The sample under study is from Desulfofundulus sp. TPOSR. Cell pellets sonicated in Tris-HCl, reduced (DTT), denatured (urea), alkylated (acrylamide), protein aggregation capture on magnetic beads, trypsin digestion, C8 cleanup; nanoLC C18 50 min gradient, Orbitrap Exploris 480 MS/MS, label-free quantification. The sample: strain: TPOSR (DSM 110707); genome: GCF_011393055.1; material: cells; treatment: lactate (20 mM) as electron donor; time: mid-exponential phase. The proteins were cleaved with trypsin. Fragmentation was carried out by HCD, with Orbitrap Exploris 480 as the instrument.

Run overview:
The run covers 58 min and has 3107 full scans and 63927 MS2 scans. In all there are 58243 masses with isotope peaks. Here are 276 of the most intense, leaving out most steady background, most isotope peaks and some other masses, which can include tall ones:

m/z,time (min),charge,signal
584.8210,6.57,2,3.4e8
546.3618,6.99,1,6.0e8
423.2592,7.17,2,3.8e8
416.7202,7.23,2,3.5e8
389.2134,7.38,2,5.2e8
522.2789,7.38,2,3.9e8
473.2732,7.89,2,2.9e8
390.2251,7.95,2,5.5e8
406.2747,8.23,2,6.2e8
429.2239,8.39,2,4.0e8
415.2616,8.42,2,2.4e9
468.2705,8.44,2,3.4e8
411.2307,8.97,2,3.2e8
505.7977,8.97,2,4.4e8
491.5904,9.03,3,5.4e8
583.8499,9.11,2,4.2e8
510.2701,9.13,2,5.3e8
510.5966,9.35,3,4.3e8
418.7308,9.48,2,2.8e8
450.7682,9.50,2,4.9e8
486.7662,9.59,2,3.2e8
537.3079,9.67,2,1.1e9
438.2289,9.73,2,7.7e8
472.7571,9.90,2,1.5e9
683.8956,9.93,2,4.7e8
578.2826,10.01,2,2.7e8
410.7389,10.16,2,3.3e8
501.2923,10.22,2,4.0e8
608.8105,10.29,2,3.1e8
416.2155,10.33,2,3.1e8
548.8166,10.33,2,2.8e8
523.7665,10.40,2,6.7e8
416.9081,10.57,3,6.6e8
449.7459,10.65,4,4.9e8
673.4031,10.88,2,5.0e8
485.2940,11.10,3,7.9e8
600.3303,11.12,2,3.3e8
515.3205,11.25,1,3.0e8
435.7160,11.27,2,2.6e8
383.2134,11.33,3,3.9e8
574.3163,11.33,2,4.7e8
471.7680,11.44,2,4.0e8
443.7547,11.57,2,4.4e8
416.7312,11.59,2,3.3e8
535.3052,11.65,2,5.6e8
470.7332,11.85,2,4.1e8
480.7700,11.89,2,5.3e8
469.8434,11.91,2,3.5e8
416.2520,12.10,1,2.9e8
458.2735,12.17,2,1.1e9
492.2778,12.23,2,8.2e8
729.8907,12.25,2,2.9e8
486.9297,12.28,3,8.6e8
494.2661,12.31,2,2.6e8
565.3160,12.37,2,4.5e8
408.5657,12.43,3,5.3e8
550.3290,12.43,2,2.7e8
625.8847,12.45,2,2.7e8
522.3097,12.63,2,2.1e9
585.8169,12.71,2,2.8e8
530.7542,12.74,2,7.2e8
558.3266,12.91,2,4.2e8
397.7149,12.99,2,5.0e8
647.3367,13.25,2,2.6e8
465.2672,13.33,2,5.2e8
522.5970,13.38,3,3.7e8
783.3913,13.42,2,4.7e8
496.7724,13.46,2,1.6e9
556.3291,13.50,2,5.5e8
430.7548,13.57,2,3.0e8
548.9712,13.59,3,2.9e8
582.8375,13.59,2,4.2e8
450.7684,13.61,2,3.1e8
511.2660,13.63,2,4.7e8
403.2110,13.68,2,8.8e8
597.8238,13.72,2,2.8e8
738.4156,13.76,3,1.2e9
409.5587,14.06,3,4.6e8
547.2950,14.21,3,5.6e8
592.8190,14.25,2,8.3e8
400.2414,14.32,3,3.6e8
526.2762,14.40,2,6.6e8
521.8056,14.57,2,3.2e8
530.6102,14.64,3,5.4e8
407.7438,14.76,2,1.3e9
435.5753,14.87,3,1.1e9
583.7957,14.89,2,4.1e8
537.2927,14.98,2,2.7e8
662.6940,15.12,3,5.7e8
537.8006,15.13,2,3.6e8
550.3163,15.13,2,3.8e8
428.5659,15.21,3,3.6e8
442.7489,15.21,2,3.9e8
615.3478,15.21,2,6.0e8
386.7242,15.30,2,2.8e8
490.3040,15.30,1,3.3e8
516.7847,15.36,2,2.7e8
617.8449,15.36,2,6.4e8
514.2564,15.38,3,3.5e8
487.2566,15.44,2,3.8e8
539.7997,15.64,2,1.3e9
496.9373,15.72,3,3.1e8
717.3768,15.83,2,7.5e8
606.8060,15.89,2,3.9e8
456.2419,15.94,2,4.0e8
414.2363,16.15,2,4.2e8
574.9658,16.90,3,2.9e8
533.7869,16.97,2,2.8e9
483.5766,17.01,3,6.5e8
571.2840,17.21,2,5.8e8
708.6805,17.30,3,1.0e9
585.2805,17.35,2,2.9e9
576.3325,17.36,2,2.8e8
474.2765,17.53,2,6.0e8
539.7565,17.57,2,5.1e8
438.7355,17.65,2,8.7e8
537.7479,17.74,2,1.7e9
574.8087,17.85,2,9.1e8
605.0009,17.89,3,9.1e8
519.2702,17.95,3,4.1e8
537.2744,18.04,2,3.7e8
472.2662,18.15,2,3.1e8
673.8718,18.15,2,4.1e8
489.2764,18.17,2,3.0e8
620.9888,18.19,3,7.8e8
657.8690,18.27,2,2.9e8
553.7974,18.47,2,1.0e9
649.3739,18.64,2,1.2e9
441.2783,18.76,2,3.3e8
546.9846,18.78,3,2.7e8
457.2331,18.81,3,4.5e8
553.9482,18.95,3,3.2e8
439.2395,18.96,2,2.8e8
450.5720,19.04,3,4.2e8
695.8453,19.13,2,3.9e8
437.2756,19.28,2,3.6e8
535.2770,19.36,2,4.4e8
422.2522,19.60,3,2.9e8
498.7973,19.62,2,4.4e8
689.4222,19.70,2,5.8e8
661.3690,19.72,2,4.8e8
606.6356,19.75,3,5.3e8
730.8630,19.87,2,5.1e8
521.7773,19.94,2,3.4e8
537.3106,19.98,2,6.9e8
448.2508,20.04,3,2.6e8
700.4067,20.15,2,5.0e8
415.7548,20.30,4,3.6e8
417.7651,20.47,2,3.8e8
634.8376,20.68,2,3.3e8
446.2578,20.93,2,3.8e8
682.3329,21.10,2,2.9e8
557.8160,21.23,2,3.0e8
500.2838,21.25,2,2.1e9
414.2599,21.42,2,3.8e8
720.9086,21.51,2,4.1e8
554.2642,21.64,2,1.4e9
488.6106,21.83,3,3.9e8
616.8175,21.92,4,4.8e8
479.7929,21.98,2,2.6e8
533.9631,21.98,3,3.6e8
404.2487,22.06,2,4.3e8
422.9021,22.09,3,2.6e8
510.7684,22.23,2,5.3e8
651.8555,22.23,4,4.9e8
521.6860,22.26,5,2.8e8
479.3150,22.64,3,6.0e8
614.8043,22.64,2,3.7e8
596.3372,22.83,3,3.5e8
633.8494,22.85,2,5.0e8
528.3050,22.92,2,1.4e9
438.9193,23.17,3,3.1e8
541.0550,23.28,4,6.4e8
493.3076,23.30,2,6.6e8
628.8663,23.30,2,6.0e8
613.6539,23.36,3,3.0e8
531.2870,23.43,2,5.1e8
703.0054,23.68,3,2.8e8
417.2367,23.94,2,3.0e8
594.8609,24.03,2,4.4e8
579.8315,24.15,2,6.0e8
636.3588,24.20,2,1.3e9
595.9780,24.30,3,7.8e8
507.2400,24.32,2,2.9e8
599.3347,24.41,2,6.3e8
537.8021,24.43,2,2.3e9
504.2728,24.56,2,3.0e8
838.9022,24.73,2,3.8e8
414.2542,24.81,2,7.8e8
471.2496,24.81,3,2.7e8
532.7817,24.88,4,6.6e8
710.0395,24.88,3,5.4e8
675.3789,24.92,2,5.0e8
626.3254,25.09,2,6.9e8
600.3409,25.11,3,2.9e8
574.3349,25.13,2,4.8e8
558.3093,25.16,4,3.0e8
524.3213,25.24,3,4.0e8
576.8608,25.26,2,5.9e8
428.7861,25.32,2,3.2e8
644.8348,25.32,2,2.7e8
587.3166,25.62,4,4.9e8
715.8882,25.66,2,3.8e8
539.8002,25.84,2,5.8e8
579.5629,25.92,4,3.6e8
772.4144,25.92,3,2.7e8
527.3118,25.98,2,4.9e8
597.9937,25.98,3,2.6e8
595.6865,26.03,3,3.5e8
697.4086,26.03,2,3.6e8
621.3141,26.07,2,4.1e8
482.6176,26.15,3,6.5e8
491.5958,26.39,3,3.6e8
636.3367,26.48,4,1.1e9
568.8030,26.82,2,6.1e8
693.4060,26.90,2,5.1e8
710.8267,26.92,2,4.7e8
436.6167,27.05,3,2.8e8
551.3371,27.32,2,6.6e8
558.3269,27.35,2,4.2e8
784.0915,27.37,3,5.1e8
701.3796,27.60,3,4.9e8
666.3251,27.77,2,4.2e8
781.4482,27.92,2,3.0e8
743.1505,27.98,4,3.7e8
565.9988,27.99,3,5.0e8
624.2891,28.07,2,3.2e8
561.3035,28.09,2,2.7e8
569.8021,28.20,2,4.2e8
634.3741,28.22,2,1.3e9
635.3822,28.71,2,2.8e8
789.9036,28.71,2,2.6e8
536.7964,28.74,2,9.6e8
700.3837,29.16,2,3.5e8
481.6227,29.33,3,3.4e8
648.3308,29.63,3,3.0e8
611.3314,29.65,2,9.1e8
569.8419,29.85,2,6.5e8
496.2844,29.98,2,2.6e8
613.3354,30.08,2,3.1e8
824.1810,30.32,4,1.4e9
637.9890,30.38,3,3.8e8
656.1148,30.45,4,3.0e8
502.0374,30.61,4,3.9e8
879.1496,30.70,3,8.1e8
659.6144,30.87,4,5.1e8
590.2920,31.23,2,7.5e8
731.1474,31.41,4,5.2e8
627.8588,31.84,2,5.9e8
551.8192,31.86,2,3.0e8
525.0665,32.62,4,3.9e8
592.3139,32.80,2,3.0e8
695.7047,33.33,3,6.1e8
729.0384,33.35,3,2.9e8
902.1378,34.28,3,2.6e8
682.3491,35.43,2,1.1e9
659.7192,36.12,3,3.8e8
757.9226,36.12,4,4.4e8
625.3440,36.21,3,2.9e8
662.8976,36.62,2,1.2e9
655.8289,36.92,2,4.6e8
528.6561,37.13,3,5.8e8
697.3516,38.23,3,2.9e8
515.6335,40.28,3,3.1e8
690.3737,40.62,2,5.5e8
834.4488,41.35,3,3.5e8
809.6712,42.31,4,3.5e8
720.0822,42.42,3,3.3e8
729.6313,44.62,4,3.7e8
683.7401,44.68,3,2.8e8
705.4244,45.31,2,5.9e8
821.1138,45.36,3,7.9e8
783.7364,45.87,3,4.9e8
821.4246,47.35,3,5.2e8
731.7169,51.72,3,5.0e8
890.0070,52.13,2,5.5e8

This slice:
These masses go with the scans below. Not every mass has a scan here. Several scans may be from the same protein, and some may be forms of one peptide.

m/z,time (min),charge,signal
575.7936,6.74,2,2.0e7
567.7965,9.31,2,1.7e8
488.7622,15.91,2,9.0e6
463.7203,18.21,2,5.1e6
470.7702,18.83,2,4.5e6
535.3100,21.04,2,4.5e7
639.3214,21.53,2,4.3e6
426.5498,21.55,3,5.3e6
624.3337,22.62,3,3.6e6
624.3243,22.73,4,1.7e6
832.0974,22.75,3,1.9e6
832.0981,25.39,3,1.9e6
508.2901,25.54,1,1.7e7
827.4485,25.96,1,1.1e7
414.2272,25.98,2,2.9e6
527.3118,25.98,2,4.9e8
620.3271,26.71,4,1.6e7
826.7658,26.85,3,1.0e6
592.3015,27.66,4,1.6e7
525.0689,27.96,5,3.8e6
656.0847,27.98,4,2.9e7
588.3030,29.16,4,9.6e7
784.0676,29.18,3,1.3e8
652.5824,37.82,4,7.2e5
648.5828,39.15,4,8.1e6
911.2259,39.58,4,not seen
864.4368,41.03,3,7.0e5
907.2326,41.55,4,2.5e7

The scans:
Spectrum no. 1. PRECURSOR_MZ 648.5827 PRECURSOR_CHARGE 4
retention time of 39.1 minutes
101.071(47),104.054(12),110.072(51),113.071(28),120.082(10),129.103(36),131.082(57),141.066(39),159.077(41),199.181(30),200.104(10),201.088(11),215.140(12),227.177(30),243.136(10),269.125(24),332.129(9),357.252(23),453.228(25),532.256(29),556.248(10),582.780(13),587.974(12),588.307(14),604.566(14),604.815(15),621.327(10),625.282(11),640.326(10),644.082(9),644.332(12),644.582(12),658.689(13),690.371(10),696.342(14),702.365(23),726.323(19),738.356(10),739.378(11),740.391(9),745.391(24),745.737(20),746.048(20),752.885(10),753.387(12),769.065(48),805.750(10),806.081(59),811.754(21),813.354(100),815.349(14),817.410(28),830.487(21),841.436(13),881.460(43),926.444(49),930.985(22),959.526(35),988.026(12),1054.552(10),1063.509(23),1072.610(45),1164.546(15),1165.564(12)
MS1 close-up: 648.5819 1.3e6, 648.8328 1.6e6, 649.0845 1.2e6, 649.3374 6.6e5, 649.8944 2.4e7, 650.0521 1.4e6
Marked peaks: no ion series assigned
Top candidate: unknown

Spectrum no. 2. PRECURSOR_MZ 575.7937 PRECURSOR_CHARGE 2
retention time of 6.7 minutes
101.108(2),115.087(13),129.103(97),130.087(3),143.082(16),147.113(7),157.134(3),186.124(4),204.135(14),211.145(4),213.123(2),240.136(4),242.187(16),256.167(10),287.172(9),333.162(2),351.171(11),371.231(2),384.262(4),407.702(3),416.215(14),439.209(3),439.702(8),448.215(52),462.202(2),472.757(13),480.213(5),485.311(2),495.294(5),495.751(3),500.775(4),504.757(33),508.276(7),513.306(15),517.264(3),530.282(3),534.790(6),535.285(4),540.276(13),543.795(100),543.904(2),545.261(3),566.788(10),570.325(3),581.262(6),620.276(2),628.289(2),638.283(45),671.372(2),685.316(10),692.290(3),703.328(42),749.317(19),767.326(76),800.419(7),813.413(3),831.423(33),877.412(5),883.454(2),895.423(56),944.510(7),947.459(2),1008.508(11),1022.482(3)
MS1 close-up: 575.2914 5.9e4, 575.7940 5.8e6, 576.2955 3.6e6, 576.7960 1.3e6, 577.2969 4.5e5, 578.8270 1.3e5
Marked peaks: 147.113 -> y1 +K | 204.135 -> y2 +G | 351.171 -> y3 +M(ox) | 480.213 -> y4 +E | 581.262 -> y5 +T | 638.283 -> y6 +G | 767.326 -> y7 +E | 895.423 -> y8 +K | 448.215 -> y8++ | 1008.508 -> y9 +I | 504.757 -> y9++ | 540.276 -> y10++ +A | 143.082 -> b2 +AA | 256.167 -> b3 +I | 384.262 -> b4 +K | 513.306 -> b5 +E | 570.325 -> b6 +G | 671.372 -> b7 +T | 800.419 -> b8 +E | 947.459 -> b9 +M(ox) | 129.103 -> y1-H2O | 130.087 -> y1-NH3 | 186.124 -> y2-H2O | 287.172 -> y3-CH4SO | 333.162 -> y3-H2O | 416.215 -> y4-CH4SO | 462.202 -> y4-H2O | 517.264 -> y5-CH4SO | 620.276 -> y6-H2O | 703.328 -> y7-CH4SO | 749.317 -> y7-H2O | 831.423 -> y8-CH4SO | 877.412 -> y8-H2O | 439.209 -> y8-H2O++ | 439.702 -> y8-NH3++ | 944.510 -> y9-CH4SO | 472.757 -> y9-CH4SO++ | 495.751 -> y9-H2O++ | 508.276 -> y10-CH4SO++ | 495.294 -> b5-H2O | 883.454 -> b9-CH4SO | 115.087 -> a2 | 485.311 -> a5 | 543.795 -> parent-CH4SO++ | 566.788 -> parent-H2O++ | 242.187 -> IK internal | 371.231 -> IKE internal | 101.108 -> immonium K
Top candidate: AAIKEGTEM(ox)GK (99%)

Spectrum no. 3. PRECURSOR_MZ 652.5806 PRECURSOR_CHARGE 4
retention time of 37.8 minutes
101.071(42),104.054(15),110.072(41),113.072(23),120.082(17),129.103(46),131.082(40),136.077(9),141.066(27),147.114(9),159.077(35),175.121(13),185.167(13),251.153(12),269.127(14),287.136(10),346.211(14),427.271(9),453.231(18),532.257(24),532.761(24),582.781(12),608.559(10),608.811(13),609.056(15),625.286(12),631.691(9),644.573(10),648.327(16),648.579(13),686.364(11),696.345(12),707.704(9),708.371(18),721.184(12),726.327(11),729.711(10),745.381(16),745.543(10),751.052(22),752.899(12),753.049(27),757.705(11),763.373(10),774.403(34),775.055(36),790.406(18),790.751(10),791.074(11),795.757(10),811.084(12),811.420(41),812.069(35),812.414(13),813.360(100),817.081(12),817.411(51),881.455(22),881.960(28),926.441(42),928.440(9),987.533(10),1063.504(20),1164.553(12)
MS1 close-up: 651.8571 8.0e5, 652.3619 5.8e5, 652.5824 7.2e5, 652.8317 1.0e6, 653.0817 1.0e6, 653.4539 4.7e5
Marked peaks: no ion series assigned
Top candidate: none found

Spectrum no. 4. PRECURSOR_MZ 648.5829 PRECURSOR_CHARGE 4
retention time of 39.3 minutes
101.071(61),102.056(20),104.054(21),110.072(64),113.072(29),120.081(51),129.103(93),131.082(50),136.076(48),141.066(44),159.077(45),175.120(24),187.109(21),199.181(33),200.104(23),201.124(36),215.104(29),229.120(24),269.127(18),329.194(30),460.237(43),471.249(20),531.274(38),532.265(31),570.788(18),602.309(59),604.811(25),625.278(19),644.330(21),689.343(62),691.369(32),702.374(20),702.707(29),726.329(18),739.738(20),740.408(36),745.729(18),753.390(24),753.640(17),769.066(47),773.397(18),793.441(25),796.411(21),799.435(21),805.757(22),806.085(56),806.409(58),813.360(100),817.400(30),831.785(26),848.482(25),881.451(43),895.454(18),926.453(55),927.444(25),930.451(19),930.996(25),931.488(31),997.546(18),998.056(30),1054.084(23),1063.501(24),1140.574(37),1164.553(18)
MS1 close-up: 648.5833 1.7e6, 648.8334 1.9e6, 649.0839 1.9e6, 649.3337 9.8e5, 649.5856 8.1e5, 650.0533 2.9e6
Marked peaks: no ion series assigned
Top candidate: unknown

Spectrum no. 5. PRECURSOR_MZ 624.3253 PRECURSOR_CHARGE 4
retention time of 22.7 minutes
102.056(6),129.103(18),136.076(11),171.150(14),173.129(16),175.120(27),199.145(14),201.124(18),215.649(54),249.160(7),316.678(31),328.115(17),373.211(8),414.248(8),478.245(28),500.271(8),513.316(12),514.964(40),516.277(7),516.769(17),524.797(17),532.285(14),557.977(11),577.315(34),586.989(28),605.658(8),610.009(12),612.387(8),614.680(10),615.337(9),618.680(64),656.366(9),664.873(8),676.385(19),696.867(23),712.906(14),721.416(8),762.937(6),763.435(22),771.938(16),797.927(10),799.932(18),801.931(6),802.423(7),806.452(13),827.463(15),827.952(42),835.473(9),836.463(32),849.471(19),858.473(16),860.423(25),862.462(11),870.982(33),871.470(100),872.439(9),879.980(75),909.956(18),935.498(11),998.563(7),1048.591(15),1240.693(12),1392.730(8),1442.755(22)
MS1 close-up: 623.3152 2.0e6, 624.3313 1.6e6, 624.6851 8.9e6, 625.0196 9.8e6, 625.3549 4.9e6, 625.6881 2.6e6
Marked peaks: 175.120 -> y1 +R | 478.245 -> y4 +GM(ox)V | 577.315 -> y5 +V | 676.385 -> y6 +V | 1392.730 -> b12 | 696.867 -> b12++ | 860.423 -> b15++ +PDD | 909.956 -> b16++ +V | 414.248 -> y4-CH4SO | 513.316 -> y5-CH4SO | 612.387 -> y6-CH4SO | 102.056 -> immonium E | 136.076 -> immonium Y
Top candidate: KAKEYMDKGELVPDDVVVGM(ox)VR (90%)

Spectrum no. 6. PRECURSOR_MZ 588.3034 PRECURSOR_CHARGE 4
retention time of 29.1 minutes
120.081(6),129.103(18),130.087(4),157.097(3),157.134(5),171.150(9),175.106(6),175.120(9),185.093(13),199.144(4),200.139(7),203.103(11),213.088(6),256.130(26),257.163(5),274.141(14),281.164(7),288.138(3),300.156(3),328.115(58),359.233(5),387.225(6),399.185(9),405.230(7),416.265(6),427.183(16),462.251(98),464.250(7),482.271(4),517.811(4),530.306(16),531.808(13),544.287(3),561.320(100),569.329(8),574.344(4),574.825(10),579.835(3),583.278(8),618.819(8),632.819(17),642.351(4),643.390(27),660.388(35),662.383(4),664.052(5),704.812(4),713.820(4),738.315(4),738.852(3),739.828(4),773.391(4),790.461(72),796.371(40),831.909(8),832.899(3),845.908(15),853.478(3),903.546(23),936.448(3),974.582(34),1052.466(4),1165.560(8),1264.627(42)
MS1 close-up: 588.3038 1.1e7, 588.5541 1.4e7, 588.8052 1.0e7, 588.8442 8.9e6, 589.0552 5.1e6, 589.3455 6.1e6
Marked peaks: 175.120 -> y1 +R | 405.230 -> y3 +MV | 462.251 -> y4 +G | 561.320 -> y5 +V | 281.164 -> y5++ | 660.388 -> y6 +V | 200.139 -> b2 +AK | 738.315 -> b6 | 1052.466 -> b9 +KGE | 1165.560 -> b10 +L | 583.278 -> b10++ | 1264.627 -> b11 +V | 632.819 -> b11++ | 738.852 -> b13++ +PD | 796.371 -> b14++ +D | 845.908 -> b15++ +V | 257.163 -> y2-NH3 | 544.287 -> y5-NH3 | 129.103 -> VG-CO internal | 157.097 -> VG internal | 171.150 -> VV-CO internal | 185.093 -> PD-CO internal | 199.144 -> VV internal | 213.088 -> PD internal | 288.138 -> VGM internal | 300.156 -> GEL internal | 328.115 -> PDD internal | 427.183 -> VPDD internal
Top candidate: AKEYMDKGELVPDDVVVGMVR (99%)
Likely interfering peptide: TTAIFINQLR [z=2] - 203.103 -> b2 | 274.141 -> b3 | 387.225 -> b4 | 416.265 -> y3 | 530.306 -> y4 | 643.390 -> y5 | 790.461 -> y6 | 903.546 -> y7 | 974.582 -> y8

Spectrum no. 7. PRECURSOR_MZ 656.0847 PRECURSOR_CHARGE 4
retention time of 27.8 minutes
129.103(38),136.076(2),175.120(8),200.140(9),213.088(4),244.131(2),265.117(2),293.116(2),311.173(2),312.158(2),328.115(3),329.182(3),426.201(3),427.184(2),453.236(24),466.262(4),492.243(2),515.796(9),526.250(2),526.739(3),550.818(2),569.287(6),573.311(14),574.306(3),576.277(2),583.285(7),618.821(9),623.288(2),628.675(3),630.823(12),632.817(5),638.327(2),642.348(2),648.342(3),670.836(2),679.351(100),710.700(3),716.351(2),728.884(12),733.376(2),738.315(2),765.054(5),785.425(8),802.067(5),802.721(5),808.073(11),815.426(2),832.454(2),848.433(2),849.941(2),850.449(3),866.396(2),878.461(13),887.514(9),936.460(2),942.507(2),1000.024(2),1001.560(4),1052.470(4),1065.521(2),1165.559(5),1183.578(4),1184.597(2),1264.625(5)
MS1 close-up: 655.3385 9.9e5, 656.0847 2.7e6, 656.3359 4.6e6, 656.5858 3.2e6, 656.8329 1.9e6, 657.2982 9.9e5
Compared with scan 6, the neutral mass is about 271.13 Da heavier. The peaks in common include scan 6's b2, b6, b9, b10, b10++, b11, b11++ and y1. Shifted by that mass: that scan's y4 to 733.376 (y6 here), y5 to 832.454 (y7 here).
Marked peaks: 175.120 -> y1 +R | 733.376 -> y6 | 832.454 -> y7 +V | 466.262 -> y8++ +V | 311.173 -> y8+++ | 515.796 -> y9++ +V | 573.311 -> y10++ +D | 630.823 -> y11++ +D | 679.351 -> y12++ +P | 453.236 -> y12+++ | 728.884 -> y13++ +V | 785.425 -> y14++ +L | 849.941 -> y15++ +E | 878.461 -> y16++ +G | 942.507 -> y17++ +K | 628.675 -> y17+++ | 1000.024 -> y18++ +D | 710.700 -> y19+++ +M | 765.054 -> y20+++ +Y | 808.073 -> y21+++ +E | 638.327 -> y22++++ +K | 200.140 -> b2 +AK | 329.182 -> b3 +E | 492.243 -> b4 +Y | 623.288 -> b5 +M | 738.315 -> b6 +D | 1052.470 -> b9 +KGE | 526.739 -> b9++ | 1165.559 -> b10 +L | 583.285 -> b10++ | 1264.625 -> b11 +V | 632.817 -> b11++ | 716.351 -> y6-NH3 | 815.426 -> y7-NH3 | 670.836 -> y12-NH3++ | 312.158 -> b3-NH3 | 936.460 -> b17-NH3++ | 213.088 -> PD internal | 244.131 -> DK internal | 265.117 -> EY-CO internal | 293.116 -> EY internal | 328.115 -> PDD internal | 427.184 -> VPDD internal | 526.250 -> PDDVV internal | 136.076 -> immonium Y | 850.449 -> y15++ M+1
Top candidate: AKEYMDKGELVPDDVVVGMVRDR (99%)

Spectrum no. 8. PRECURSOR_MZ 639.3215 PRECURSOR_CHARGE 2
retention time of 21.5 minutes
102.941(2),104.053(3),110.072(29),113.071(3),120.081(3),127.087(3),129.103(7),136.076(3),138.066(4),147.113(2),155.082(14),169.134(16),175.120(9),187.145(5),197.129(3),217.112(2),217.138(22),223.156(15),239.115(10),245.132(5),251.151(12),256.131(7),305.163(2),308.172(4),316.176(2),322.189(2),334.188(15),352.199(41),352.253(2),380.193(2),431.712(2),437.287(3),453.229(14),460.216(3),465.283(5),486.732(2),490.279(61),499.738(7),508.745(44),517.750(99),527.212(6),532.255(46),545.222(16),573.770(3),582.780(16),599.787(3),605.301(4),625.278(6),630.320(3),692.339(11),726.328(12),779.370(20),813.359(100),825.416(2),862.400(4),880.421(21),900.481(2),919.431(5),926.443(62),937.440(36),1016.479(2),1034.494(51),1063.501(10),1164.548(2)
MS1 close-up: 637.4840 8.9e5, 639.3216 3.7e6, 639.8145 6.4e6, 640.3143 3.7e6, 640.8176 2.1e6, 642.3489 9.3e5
Marked peaks: 175.120 -> y1 +R | 322.189 -> y2 +F | 453.229 -> y3 +M | 625.278 -> y5 +GD | 726.328 -> y6 +T | 813.359 -> y7 +S | 926.443 -> y8 +I | 1063.501 -> y9 +H | 532.255 -> y9++ | 1164.548 -> y10 +T | 582.780 -> y10++ | 352.199 -> b3 +ITH | 465.283 -> b4 +I | 825.416 -> b8 | 305.163 -> y2-NH3 | 573.770 -> y10-H2O++ | 197.129 -> b2-H2O | 334.188 -> b3-H2O | 187.145 -> a2 | 437.287 -> a4 | 630.320 -> parent-H2O++ | 223.156 -> HI-CO internal | 239.115 -> TH internal | 251.151 -> HI internal | 104.053 -> immonium M | 110.072 -> immonium H | 120.081 -> immonium F
Top candidate: ITHISTGDMFR (99%)

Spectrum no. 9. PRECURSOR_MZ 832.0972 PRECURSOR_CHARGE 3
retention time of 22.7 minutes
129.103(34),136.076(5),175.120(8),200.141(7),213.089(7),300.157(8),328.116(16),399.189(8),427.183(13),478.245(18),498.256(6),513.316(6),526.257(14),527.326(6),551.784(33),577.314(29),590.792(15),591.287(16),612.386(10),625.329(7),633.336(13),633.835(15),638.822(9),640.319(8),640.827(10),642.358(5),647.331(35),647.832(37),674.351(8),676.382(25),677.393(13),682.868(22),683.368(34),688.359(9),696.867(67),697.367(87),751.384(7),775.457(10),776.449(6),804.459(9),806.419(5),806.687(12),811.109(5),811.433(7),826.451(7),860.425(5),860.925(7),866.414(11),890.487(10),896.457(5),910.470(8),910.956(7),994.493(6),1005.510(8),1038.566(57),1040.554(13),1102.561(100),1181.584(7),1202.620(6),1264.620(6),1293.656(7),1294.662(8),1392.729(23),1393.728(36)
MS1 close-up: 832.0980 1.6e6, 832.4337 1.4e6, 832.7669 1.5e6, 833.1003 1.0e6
The same neutral mass as scan 5, in a different charge state and at about the same time. Recurring here: that scan's b12, b12++, b15++, y1, y4, y5 and y6.
Marked peaks: 175.120 -> y1 +R | 478.245 -> y4 +GM(ox)V | 577.314 -> y5 +V | 676.382 -> y6 +V | 775.457 -> y7 +V | 890.487 -> y8 +D | 1005.510 -> y9 +D | 1102.561 -> y10 +P | 551.784 -> y10++ | 200.141 -> b2 +KA | 751.384 -> b6 | 866.414 -> b7 +D | 994.493 -> b8 +K | 590.792 -> b10++ +GE | 1293.656 -> b11 +L | 647.331 -> b11++ | 1392.729 -> b12 +V | 696.867 -> b12++ | 860.425 -> b15++ +PDD | 513.316 -> y5-CH4SO | 612.386 -> y6-CH4SO | 1038.566 -> y10-CH4SO | 806.419 -> y15-NH3++ | 638.822 -> b11-NH3++ | 688.359 -> b12-NH3++ | 213.089 -> PD internal | 300.157 -> GEL internal | 328.116 -> PDD internal | 427.183 -> VPDD internal | 526.257 -> PDDVV internal | 136.076 -> immonium Y | 647.832 -> b11++ M+1 | 697.367 -> b12++ M+1 | 860.925 -> b15++ M+1 | 1294.662 -> b11 M+1 | 1393.728 -> b12 M+1
Top candidate: KAKEYMDKGELVPDDVVVGM(ox)VR (99%)

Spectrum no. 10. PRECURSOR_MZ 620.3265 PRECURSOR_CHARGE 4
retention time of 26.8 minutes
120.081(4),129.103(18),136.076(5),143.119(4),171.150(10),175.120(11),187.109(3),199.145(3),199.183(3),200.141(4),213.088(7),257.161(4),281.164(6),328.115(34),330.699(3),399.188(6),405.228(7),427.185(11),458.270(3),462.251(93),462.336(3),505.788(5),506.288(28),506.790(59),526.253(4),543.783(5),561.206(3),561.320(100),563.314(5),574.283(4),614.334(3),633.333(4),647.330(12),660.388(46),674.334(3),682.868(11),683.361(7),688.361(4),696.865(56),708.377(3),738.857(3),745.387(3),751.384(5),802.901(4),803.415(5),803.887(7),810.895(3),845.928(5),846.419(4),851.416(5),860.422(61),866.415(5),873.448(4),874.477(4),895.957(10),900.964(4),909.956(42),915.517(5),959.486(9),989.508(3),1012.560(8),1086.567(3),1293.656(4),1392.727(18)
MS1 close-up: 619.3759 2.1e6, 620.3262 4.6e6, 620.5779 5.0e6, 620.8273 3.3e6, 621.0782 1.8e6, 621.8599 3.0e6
Against scan 9, this peptide measures about 15.99 Da lighter. The peaks in common include scan 9's b6, b7, b11, b11++, b12, b12++, b15++ and y1. Shifted by that mass: scan 9's y4 to 462.251, y5 to 561.320, y6 to 660.388, y8 to 874.477, y9 to 989.508.
Marked peaks: 175.120 -> y1 +R | 405.228 -> y3 +MV | 462.251 -> y4 +G | 561.320 -> y5 +V | 281.164 -> y5++ | 660.388 -> y6 +V | 330.699 -> y6++ | 874.477 -> y8 +DV | 989.508 -> y9 +D | 1086.567 -> y10 +P | 543.783 -> y10++ | 200.141 -> b2 +KA | 751.384 -> b6 | 866.415 -> b7 +D | 1293.656 -> b11 | 647.330 -> b11++ | 1392.727 -> b12 +V | 696.865 -> b12++ | 745.387 -> b13++ +P | 802.901 -> b14++ +D | 860.422 -> b15++ +D | 909.956 -> b16++ +V | 959.486 -> b17++ +V | 257.161 -> y2-NH3 | 688.361 -> b12-NH3++ | 851.416 -> b15-H2O++ | 171.150 -> VV-CO internal | 199.145 -> VV internal | 213.088 -> PD internal | 328.115 -> PDD internal | 427.185 -> VPDD internal | 526.253 -> PDDVV internal | 136.076 -> immonium Y
Top candidate: KAKEYMDKGELVPDDVVVGMVR (99%)

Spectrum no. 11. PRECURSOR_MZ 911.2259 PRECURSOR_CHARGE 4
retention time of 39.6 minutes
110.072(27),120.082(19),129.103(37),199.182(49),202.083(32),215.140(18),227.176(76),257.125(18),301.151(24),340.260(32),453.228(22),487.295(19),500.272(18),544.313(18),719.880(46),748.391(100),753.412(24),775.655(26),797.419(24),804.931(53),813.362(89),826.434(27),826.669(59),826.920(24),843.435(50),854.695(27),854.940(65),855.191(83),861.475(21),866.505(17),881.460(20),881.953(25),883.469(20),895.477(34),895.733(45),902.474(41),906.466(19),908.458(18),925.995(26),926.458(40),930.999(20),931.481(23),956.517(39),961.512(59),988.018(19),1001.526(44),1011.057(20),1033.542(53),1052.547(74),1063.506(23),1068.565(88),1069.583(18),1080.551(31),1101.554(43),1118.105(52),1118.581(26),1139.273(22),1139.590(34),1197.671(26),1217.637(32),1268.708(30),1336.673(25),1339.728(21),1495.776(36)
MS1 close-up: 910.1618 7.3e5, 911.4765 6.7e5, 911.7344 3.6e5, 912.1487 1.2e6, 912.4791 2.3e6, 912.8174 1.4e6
Marked peaks: no ion series assigned
Top candidate: not identified

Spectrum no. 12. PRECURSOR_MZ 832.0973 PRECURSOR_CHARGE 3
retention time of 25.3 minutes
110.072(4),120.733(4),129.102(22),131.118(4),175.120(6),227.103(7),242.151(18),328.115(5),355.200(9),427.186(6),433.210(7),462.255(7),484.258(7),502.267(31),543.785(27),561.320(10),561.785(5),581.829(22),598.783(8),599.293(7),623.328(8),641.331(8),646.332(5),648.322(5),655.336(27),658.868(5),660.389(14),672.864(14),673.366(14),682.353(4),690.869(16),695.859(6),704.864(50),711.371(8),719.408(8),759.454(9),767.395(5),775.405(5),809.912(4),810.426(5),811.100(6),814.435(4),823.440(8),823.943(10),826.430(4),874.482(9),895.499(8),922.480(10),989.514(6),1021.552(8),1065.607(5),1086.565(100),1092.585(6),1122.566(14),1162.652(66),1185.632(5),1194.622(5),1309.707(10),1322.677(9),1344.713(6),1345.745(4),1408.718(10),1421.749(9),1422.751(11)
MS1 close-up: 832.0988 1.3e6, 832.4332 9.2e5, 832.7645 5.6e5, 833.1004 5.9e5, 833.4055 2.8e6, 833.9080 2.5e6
Relative to scan 10, the neutral mass is about 15.99 Da heavier. Recurring here: that scan's y1, y4, y5, y6, y8, y9, y10 and y10++. Moved by the same mass, divided by the ion's charge: scan 10's b11++ to 655.336, b12 to 1408.718, b12++ to 704.864.
Marked peaks: 175.120 -> y1 +R | 462.255 -> y4 +GMV | 561.320 -> y5 +V | 660.389 -> y6 +V | 759.454 -> y7 +V | 874.482 -> y8 +D | 989.514 -> y9 +D | 1086.565 -> y10 +P | 543.785 -> y10++ | 1185.632 -> y11 +V | 598.783 -> b10++ | 655.336 -> b11++ +L | 1408.718 -> b12 +V | 704.864 -> b12++ | 646.332 -> b11-H2O++ | 1344.713 -> b12-CH4SO | 695.859 -> b12-H2O++ | 826.430 -> parent-NH3+++ | 328.115 -> PDD internal | 427.186 -> VPDD internal
Top candidate: KAKEYM(ox)DKGELVPDDVVVGMVR (90%)

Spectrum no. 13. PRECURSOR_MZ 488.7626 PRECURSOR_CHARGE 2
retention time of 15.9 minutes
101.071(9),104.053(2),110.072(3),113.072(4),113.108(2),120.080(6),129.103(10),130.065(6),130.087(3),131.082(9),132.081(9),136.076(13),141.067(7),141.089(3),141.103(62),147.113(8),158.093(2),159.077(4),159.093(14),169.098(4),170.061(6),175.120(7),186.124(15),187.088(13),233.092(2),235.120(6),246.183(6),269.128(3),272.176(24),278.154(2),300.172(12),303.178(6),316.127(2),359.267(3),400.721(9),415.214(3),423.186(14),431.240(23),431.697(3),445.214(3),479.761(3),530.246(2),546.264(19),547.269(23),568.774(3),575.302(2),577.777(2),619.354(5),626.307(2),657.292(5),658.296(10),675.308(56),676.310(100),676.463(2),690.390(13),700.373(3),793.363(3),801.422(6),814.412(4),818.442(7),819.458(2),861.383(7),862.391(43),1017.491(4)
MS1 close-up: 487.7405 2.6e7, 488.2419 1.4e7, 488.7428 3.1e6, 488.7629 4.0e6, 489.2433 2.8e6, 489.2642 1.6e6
Marked peaks: 147.113 -> y1 +K | 246.183 -> y2 +V | 359.267 -> y3 +L | 619.354 -> y5 +EM | 690.390 -> y6 +A | 818.442 -> y7 +Q | 159.077 -> b2 +GT | 129.103 -> y1-H2O | 130.087 -> y1-NH3 | 801.422 -> y7-NH3 | 400.721 -> y7-H2O++ | 141.067 -> b2-H2O | 269.128 -> b3-H2O | 131.082 -> a2 | 479.761 -> parent-H2O++ | 101.071 -> immonium Q | 104.053 -> immonium M
Top candidate: GTQAEMLVK (90%)

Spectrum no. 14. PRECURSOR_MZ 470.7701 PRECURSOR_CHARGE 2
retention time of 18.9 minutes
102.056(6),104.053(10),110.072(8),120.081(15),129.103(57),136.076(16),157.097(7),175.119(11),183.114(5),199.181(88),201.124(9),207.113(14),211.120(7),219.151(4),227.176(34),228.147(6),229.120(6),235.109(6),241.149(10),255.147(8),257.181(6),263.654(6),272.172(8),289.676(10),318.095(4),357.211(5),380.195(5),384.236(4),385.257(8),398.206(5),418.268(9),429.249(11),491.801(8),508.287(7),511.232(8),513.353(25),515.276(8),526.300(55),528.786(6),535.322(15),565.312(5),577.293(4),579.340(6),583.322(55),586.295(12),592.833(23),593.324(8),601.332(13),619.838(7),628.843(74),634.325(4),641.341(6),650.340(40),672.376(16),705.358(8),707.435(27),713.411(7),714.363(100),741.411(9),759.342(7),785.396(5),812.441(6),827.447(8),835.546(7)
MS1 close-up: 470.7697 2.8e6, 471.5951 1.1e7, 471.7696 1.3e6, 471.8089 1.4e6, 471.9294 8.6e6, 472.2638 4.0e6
Marked peaks: 429.249 -> y5 | 526.300 -> y6 +P | 263.654 -> y6++ | 583.322 -> y7 +G | 714.363 -> y8 +M | 827.447 -> y9 +I | 227.176 -> b2 +LI | 129.103 -> y1-H2O | 199.181 -> a2 | 380.195 -> PPGAG internal | 104.053 -> immonium M
Top candidate: LIMGPPGAGK (99%)

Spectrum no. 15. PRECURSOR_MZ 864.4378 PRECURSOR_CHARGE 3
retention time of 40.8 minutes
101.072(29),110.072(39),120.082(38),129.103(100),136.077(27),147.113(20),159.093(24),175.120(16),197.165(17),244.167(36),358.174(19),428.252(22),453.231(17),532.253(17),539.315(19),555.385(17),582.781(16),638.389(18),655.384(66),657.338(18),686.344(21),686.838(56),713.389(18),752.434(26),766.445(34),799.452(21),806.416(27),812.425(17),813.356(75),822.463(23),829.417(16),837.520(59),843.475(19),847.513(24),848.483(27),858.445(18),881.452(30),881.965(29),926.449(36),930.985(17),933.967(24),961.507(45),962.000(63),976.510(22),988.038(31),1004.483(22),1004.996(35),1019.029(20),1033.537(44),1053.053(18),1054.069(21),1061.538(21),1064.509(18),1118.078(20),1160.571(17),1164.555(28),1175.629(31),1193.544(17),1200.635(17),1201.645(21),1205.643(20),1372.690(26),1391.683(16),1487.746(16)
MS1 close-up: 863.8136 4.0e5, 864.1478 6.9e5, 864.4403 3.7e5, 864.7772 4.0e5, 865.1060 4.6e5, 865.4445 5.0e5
Marked peaks: no ion series assigned
Top candidate: no reliable match

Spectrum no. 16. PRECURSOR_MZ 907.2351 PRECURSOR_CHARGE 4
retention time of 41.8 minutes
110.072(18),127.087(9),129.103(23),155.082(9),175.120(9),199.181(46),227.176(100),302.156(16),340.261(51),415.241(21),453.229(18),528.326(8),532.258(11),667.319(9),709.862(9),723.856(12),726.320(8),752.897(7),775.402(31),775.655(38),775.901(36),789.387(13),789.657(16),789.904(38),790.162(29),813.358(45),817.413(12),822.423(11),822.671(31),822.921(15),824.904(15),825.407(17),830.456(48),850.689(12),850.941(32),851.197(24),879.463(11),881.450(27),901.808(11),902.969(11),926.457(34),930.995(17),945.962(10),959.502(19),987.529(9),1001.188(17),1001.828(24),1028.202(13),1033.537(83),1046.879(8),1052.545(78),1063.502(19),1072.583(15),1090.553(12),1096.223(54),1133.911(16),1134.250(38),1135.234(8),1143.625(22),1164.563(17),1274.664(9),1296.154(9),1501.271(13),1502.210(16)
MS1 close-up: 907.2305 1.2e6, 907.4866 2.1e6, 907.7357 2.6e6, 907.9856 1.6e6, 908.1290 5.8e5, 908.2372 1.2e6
Marked peaks: no ion series assigned
Top candidate: no confident match

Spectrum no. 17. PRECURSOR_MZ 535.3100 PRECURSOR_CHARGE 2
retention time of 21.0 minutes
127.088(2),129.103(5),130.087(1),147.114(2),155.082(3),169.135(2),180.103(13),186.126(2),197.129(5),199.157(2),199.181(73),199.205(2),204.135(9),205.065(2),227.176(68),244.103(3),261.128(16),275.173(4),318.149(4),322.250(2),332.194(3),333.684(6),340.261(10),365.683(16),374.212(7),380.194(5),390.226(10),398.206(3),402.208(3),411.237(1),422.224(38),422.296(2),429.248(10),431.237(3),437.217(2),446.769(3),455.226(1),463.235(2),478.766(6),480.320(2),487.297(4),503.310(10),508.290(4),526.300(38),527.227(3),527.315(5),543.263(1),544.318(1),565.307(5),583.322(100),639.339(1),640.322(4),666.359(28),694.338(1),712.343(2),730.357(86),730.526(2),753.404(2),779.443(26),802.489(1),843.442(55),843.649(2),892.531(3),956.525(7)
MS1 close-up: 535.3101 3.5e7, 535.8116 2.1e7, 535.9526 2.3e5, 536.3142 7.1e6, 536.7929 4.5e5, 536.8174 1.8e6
Against scan 14, this peptide measures about 129.08 Da heavier. The peaks in common include scan 14's b2, y5, y6 and y7. Shifted by that mass: that scan's y8 to 843.442 (y9 here), y9 to 956.525 (y10 here).
Marked peaks: 147.114 -> y1 +K | 204.135 -> y2 +G | 275.173 -> y3 +A | 332.194 -> y4 +G | 429.248 -> y5 +P | 526.300 -> y6 +P | 583.322 -> y7 +G | 730.357 -> y8 +M(ox) | 365.683 -> y8++ | 843.442 -> y9 +I | 422.224 -> y9++ | 956.525 -> y10 +L | 478.766 -> y10++ | 227.176 -> b2 +LL | 340.261 -> b3 +I | 487.297 -> b4 +M(ox) | 544.318 -> b5 +G | 129.103 -> y1-H2O | 130.087 -> y1-NH3 | 186.126 -> y2-H2O | 666.359 -> y8-CH4SO | 333.684 -> y8-CH4SO++ | 779.443 -> y9-CH4SO | 390.226 -> y9-CH4SO++ | 892.531 -> y10-CH4SO | 446.769 -> y10-CH4SO++ | 322.250 -> b3-H2O | 480.320 -> b5-CH4SO | 802.489 -> b9-CH4SO | 199.181 -> a2 | 503.310 -> parent-CH4SO++ | 127.088 -> GP-CO internal | 155.082 -> GP internal | 205.065 -> M(ox)G internal | 261.128 -> IM(ox) internal | 318.149 -> IM(ox)G internal | 374.212 -> LIM(ox) internal | 380.194 -> PPGAG internal | 431.237 -> LIM(ox)G internal
Top candidate: LLIM(ox)GPPGAGK (99%)

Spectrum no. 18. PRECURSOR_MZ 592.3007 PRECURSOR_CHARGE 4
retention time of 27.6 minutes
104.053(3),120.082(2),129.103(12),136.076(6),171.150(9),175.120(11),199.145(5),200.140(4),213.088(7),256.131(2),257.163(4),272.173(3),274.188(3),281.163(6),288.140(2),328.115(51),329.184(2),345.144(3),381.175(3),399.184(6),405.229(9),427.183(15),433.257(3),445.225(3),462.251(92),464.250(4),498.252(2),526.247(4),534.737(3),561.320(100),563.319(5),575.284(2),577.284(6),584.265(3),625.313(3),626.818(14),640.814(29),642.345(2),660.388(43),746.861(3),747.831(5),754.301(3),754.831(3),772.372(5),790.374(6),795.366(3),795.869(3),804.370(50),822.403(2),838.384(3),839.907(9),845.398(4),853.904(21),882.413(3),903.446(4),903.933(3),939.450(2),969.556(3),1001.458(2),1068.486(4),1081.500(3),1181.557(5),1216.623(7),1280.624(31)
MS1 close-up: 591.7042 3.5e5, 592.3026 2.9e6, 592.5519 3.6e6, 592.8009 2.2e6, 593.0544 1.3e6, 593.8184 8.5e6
Relative to scan 6, the neutral mass is about 15.99 Da heavier. The peaks in common include that scan's b2, y1, y3, y4, y5, y5++ and y6. Moved by the same mass, divided by the ion's charge: scan 6's b10 to 1181.557, b11 to 1280.624, b11++ to 640.814, b13++ to 746.861, b14++ to 804.370.
Marked peaks: 175.120 -> y1 +R | 274.188 -> y2 +V | 405.229 -> y3 +M | 462.251 -> y4 +G | 561.320 -> y5 +V | 281.163 -> y5++ | 660.388 -> y6 +V | 200.140 -> b2 +AK | 329.184 -> b3 +E | 882.413 -> b7 | 534.737 -> b9++ +GE | 1181.557 -> b10 +L | 1280.624 -> b11 +V | 640.814 -> b11++ | 746.861 -> b13++ +PD | 804.370 -> b14++ +D | 853.904 -> b15++ +V | 903.446 -> b16++ +V | 257.163 -> y2-NH3 | 445.225 -> y4-NH3 | 575.284 -> b5-CH4SO | 1216.623 -> b11-CH4SO | 795.366 -> b14-H2O++ | 845.398 -> b15-NH3++ | 171.150 -> VV-CO internal | 199.145 -> VV internal | 213.088 -> PD internal | 288.140 -> VGM internal | 328.115 -> PDD internal | 427.183 -> VPDD internal | 104.053 -> immonium M | 136.076 -> immonium Y | 795.869 -> b14-H2O++ M+1
Top candidate: AKEYM(ox)DKGELVPDDVVVGMVR (99%)

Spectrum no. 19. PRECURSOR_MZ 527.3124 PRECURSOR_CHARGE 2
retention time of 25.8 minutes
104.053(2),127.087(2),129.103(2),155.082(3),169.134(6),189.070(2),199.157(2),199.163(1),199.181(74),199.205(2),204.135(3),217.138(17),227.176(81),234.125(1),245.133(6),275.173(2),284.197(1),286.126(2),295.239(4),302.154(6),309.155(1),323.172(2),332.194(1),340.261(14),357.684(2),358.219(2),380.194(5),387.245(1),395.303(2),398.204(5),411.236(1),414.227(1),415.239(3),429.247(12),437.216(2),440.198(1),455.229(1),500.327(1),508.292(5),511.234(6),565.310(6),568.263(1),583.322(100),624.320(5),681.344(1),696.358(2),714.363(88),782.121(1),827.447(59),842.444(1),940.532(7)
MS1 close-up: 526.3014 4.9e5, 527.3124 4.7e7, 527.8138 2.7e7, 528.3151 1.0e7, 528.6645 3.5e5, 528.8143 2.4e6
Relative to scan 17, this peptide measures about 16.00 Da lighter. The peaks in common include scan 17's b2, b3, y2, y3, y4, y5 and y7. Shifted by that mass, divided by the ion's charge: scan 17's y8 to 714.363, y8++ to 357.684, y9 to 827.447, y9++ to 414.227, y10 to 940.532.
Marked peaks: 204.135 -> y2 +GK | 275.173 -> y3 +A | 332.194 -> y4 +G | 429.247 -> y5 +P | 583.322 -> y7 +GP | 714.363 -> y8 +M | 357.684 -> y8++ | 827.447 -> y9 +I | 414.227 -> y9++ | 940.532 -> y10 +L | 227.176 -> b2 +LL | 340.261 -> b3 +I | 129.103 -> y1-H2O | 199.181 -> a2 | 127.087 -> GP-CO internal | 155.082 -> GP internal | 189.070 -> MG internal | 217.138 -> IM-CO internal | 245.133 -> IM internal | 286.126 -> MGP internal | 302.154 -> IMG internal | 309.155 -> GPPG internal | 323.172 -> PPGA internal | 358.219 -> LIM internal | 380.194 -> PPGAG internal | 415.239 -> LIMG internal | 104.053 -> immonium M
Top candidate: LLIMGPPGAGK (99%)

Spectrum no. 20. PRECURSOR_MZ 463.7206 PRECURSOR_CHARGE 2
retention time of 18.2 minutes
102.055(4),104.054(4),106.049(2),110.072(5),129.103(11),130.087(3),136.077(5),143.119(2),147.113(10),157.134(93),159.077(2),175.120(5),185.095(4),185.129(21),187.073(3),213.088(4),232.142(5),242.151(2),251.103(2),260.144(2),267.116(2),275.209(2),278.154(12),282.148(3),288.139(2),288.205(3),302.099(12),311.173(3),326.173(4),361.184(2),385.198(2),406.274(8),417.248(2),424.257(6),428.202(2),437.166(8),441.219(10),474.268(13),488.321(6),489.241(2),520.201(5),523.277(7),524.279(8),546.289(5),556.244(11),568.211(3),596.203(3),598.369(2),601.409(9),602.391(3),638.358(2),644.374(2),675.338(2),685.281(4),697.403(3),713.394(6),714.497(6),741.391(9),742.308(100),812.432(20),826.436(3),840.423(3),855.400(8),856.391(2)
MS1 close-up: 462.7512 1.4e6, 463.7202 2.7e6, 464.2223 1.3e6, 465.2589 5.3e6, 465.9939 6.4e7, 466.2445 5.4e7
Marked peaks: 147.113 -> y1 +K | 556.244 -> y4 +YMD | 685.281 -> y5 +E | 855.400 -> y6 +K(ac) | 428.202 -> y6++ | 242.151 -> b2 +AK(ac) | 129.103 -> y1-H2O | 130.087 -> y1-NH3 | 102.055 -> immonium E | 104.054 -> immonium M | 136.077 -> immonium Y | 143.119 -> immonium K(ac)
Top candidate: AK(ac)EYMDK (45%); or AK(ac)EYDMK (15%)
Two adjacent residues could be the other way round.

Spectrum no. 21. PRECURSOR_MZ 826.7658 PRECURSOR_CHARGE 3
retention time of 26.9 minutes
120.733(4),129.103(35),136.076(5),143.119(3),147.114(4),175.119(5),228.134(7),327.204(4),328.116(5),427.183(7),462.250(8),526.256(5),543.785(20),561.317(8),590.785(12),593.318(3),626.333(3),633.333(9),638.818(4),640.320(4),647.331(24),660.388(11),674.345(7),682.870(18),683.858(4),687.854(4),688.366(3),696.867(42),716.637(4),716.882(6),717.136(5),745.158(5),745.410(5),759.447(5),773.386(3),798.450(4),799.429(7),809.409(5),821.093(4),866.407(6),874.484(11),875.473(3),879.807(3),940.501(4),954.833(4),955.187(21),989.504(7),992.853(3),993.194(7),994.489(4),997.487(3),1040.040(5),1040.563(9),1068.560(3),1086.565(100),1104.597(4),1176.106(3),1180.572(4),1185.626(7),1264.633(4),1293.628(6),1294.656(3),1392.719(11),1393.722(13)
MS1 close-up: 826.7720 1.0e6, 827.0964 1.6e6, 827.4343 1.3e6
The same neutral mass as scan 10, in a different charge state and at about the same time. Shared peaks include scan 10's y1, y4, y5, y6, y8, y9, y10 and y10++.
Marked peaks: 175.119 -> y1 +R | 462.250 -> y4 +GMV | 561.317 -> y5 +V | 660.388 -> y6 +V | 759.447 -> y7 +V | 874.484 -> y8 +D | 989.504 -> y9 +D | 1086.565 -> y10 +P | 543.785 -> y10++ | 1185.626 -> y11 +V | 593.318 -> y11++ | 866.407 -> b7 | 994.489 -> b8 +K | 526.256 -> b9++ +G | 1180.572 -> b10 +E | 590.785 -> b10++ | 1293.628 -> b11 +L | 647.331 -> b11++ | 1392.719 -> b12 +V | 696.867 -> b12++ | 1068.560 -> y10-H2O | 638.818 -> b11-NH3++ | 687.854 -> b12-H2O++ | 821.093 -> parent-NH3+++ | 328.116 -> PDD internal | 427.183 -> VPDD internal | 136.076 -> immonium Y | 1393.722 -> b12 M+1
Top candidate: KAKEYMDKGELVPDDVVVGMVR (99%)

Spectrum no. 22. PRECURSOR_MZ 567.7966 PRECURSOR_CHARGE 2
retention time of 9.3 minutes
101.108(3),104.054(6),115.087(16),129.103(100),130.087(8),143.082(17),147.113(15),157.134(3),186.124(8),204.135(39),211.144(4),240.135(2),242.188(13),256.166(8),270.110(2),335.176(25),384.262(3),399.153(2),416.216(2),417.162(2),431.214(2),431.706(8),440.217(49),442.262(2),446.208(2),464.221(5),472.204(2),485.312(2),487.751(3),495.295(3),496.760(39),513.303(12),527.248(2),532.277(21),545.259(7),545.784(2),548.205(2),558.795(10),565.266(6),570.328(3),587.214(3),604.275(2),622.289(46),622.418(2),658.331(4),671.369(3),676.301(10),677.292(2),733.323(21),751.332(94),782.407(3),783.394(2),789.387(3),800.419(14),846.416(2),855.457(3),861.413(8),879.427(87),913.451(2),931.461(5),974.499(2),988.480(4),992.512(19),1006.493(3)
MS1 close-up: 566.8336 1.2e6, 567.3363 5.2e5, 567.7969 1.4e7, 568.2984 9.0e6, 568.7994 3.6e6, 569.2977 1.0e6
Against scan 2, this peptide measures about 15.99 Da lighter. Shared peaks include that scan's b3, b4, b5, b6, b7, b8, y1 and y2. Moved by the same mass: scan 2's b9 to 931.461, y3 to 335.176, y4 to 464.221, y5 to 565.266, y6 to 622.289.
Marked peaks: 147.113 -> y1 +K | 204.135 -> y2 +G | 335.176 -> y3 +M | 464.221 -> y4 +E | 565.266 -> y5 +T | 622.289 -> y6 +G | 751.332 -> y7 +E | 879.427 -> y8 +K | 440.217 -> y8++ | 992.512 -> y9 +I | 496.760 -> y9++ | 532.277 -> y10++ +A | 143.082 -> b2 +AA | 256.166 -> b3 +I | 384.262 -> b4 +K | 513.303 -> b5 +E | 570.328 -> b6 +G | 671.369 -> b7 +T | 800.419 -> b8 +E | 931.461 -> b9 +M | 988.480 -> b10 +G | 129.103 -> y1-H2O | 130.087 -> y1-NH3 | 186.124 -> y2-H2O | 446.208 -> y4-H2O | 604.275 -> y6-H2O | 733.323 -> y7-H2O | 861.413 -> y8-H2O | 431.214 -> y8-H2O++ | 431.706 -> y8-NH3++ | 974.499 -> y9-H2O | 487.751 -> y9-H2O++ | 495.295 -> b5-H2O | 782.407 -> b8-H2O | 783.394 -> b8-NH3 | 913.451 -> b9-H2O | 115.087 -> a2 | 485.312 -> a5 | 558.795 -> parent-H2O++ | 242.188 -> IK internal | 416.216 -> KEGT internal | 417.162 -> EGTE internal | 101.108 -> immonium K | 104.054 -> immonium M
Top candidate: AAIKEGTEMGK (99%)

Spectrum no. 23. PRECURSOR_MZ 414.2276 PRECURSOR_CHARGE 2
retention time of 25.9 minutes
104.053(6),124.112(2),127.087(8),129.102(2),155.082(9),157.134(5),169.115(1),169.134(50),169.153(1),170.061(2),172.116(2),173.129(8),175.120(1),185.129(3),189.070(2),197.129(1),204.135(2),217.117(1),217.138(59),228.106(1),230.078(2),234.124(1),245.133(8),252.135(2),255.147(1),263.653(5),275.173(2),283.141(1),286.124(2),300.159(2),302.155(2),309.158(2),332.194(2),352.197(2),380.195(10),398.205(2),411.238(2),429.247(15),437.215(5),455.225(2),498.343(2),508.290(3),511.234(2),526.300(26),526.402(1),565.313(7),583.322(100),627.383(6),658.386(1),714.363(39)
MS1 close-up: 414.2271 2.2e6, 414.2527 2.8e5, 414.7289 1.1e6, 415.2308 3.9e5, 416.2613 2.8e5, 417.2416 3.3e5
Compared with scan 14, this peptide measures about 113.09 Da lighter. Recurring here: scan 14's y5, y6, y6++, y7 and y8.
Marked peaks: 204.135 -> y2 +GK | 275.173 -> y3 +A | 332.194 -> y4 +G | 429.247 -> y5 +P | 526.300 -> y6 +P | 263.653 -> y6++ | 583.322 -> y7 +G | 714.363 -> y8 +M | 245.133 -> b2 +IM | 302.155 -> b3 +G | 129.102 -> y1-H2O | 217.138 -> a2 | 127.087 -> GP-CO internal | 155.082 -> GP internal | 189.070 -> MG internal | 252.135 -> GPP internal | 283.141 -> PGAG internal | 286.124 -> MGP internal | 309.158 -> GPPG internal | 380.195 -> PPGAG internal | 104.053 -> immonium M
Top candidate: IMGPPGAGK (99%)

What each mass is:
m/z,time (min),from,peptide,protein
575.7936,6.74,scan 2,AAIKEGTEM(ox)GK,adk
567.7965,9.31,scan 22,AAIKEGTEMGK,adk
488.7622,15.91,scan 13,GTQAEMLVK,adk
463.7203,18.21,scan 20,AK(ac)EYMDK (only a guess),"adk, if the peptide is right"
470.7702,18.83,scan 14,LIMGPPGAGK,adk
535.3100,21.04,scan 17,LLIM(ox)GPPGAGK,adk
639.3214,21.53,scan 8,ITHISTGDMFR,a variant or close relative of adk
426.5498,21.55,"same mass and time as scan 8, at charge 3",ITHISTGDMFR,a variant or close relative of adk
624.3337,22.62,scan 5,KAKEYMDKGELVPDDVVVGM(ox)VR,adk
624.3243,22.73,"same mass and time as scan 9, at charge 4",KAKEYMDKGELVPDDVVVGM(ox)VR,adk
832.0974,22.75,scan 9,KAKEYMDKGELVPDDVVVGM(ox)VR,adk
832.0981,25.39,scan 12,KAKEYM(ox)DKGELVPDDVVVGMVR,adk
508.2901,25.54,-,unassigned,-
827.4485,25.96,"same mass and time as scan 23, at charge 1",IMGPPGAGK,adk
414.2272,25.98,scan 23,IMGPPGAGK,adk
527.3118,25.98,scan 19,LLIMGPPGAGK,adk
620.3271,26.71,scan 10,KAKEYMDKGELVPDDVVVGMVR,adk
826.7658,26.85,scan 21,KAKEYMDKGELVPDDVVVGMVR,adk
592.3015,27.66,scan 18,AKEYM(ox)DKGELVPDDVVVGMVR,adk
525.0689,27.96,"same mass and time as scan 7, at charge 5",AKEYMDKGELVPDDVVVGMVRDR,adk
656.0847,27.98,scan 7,AKEYMDKGELVPDDVVVGMVRDR,adk
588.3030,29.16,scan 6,AKEYMDKGELVPDDVVVGMVR,adk
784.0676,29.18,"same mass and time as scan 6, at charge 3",AKEYMDKGELVPDDVVVGMVR,adk
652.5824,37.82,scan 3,unassigned,-
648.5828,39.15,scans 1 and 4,unassigned,-
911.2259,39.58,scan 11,unassigned,-
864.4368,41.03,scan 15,unassigned,-
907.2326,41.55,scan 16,unassigned,-

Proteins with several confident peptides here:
- Scans 2, 5, 6, 7, 8, 9, 10, 12, 13, 14, 17, 18, 19, 21, 22 and 23: 9 peptides of Adenylate kinase (adk, A0A1M6DJV5, Desulfofundulus thermosubterraneus) or of its close relatives. Scan 20 may belong here too.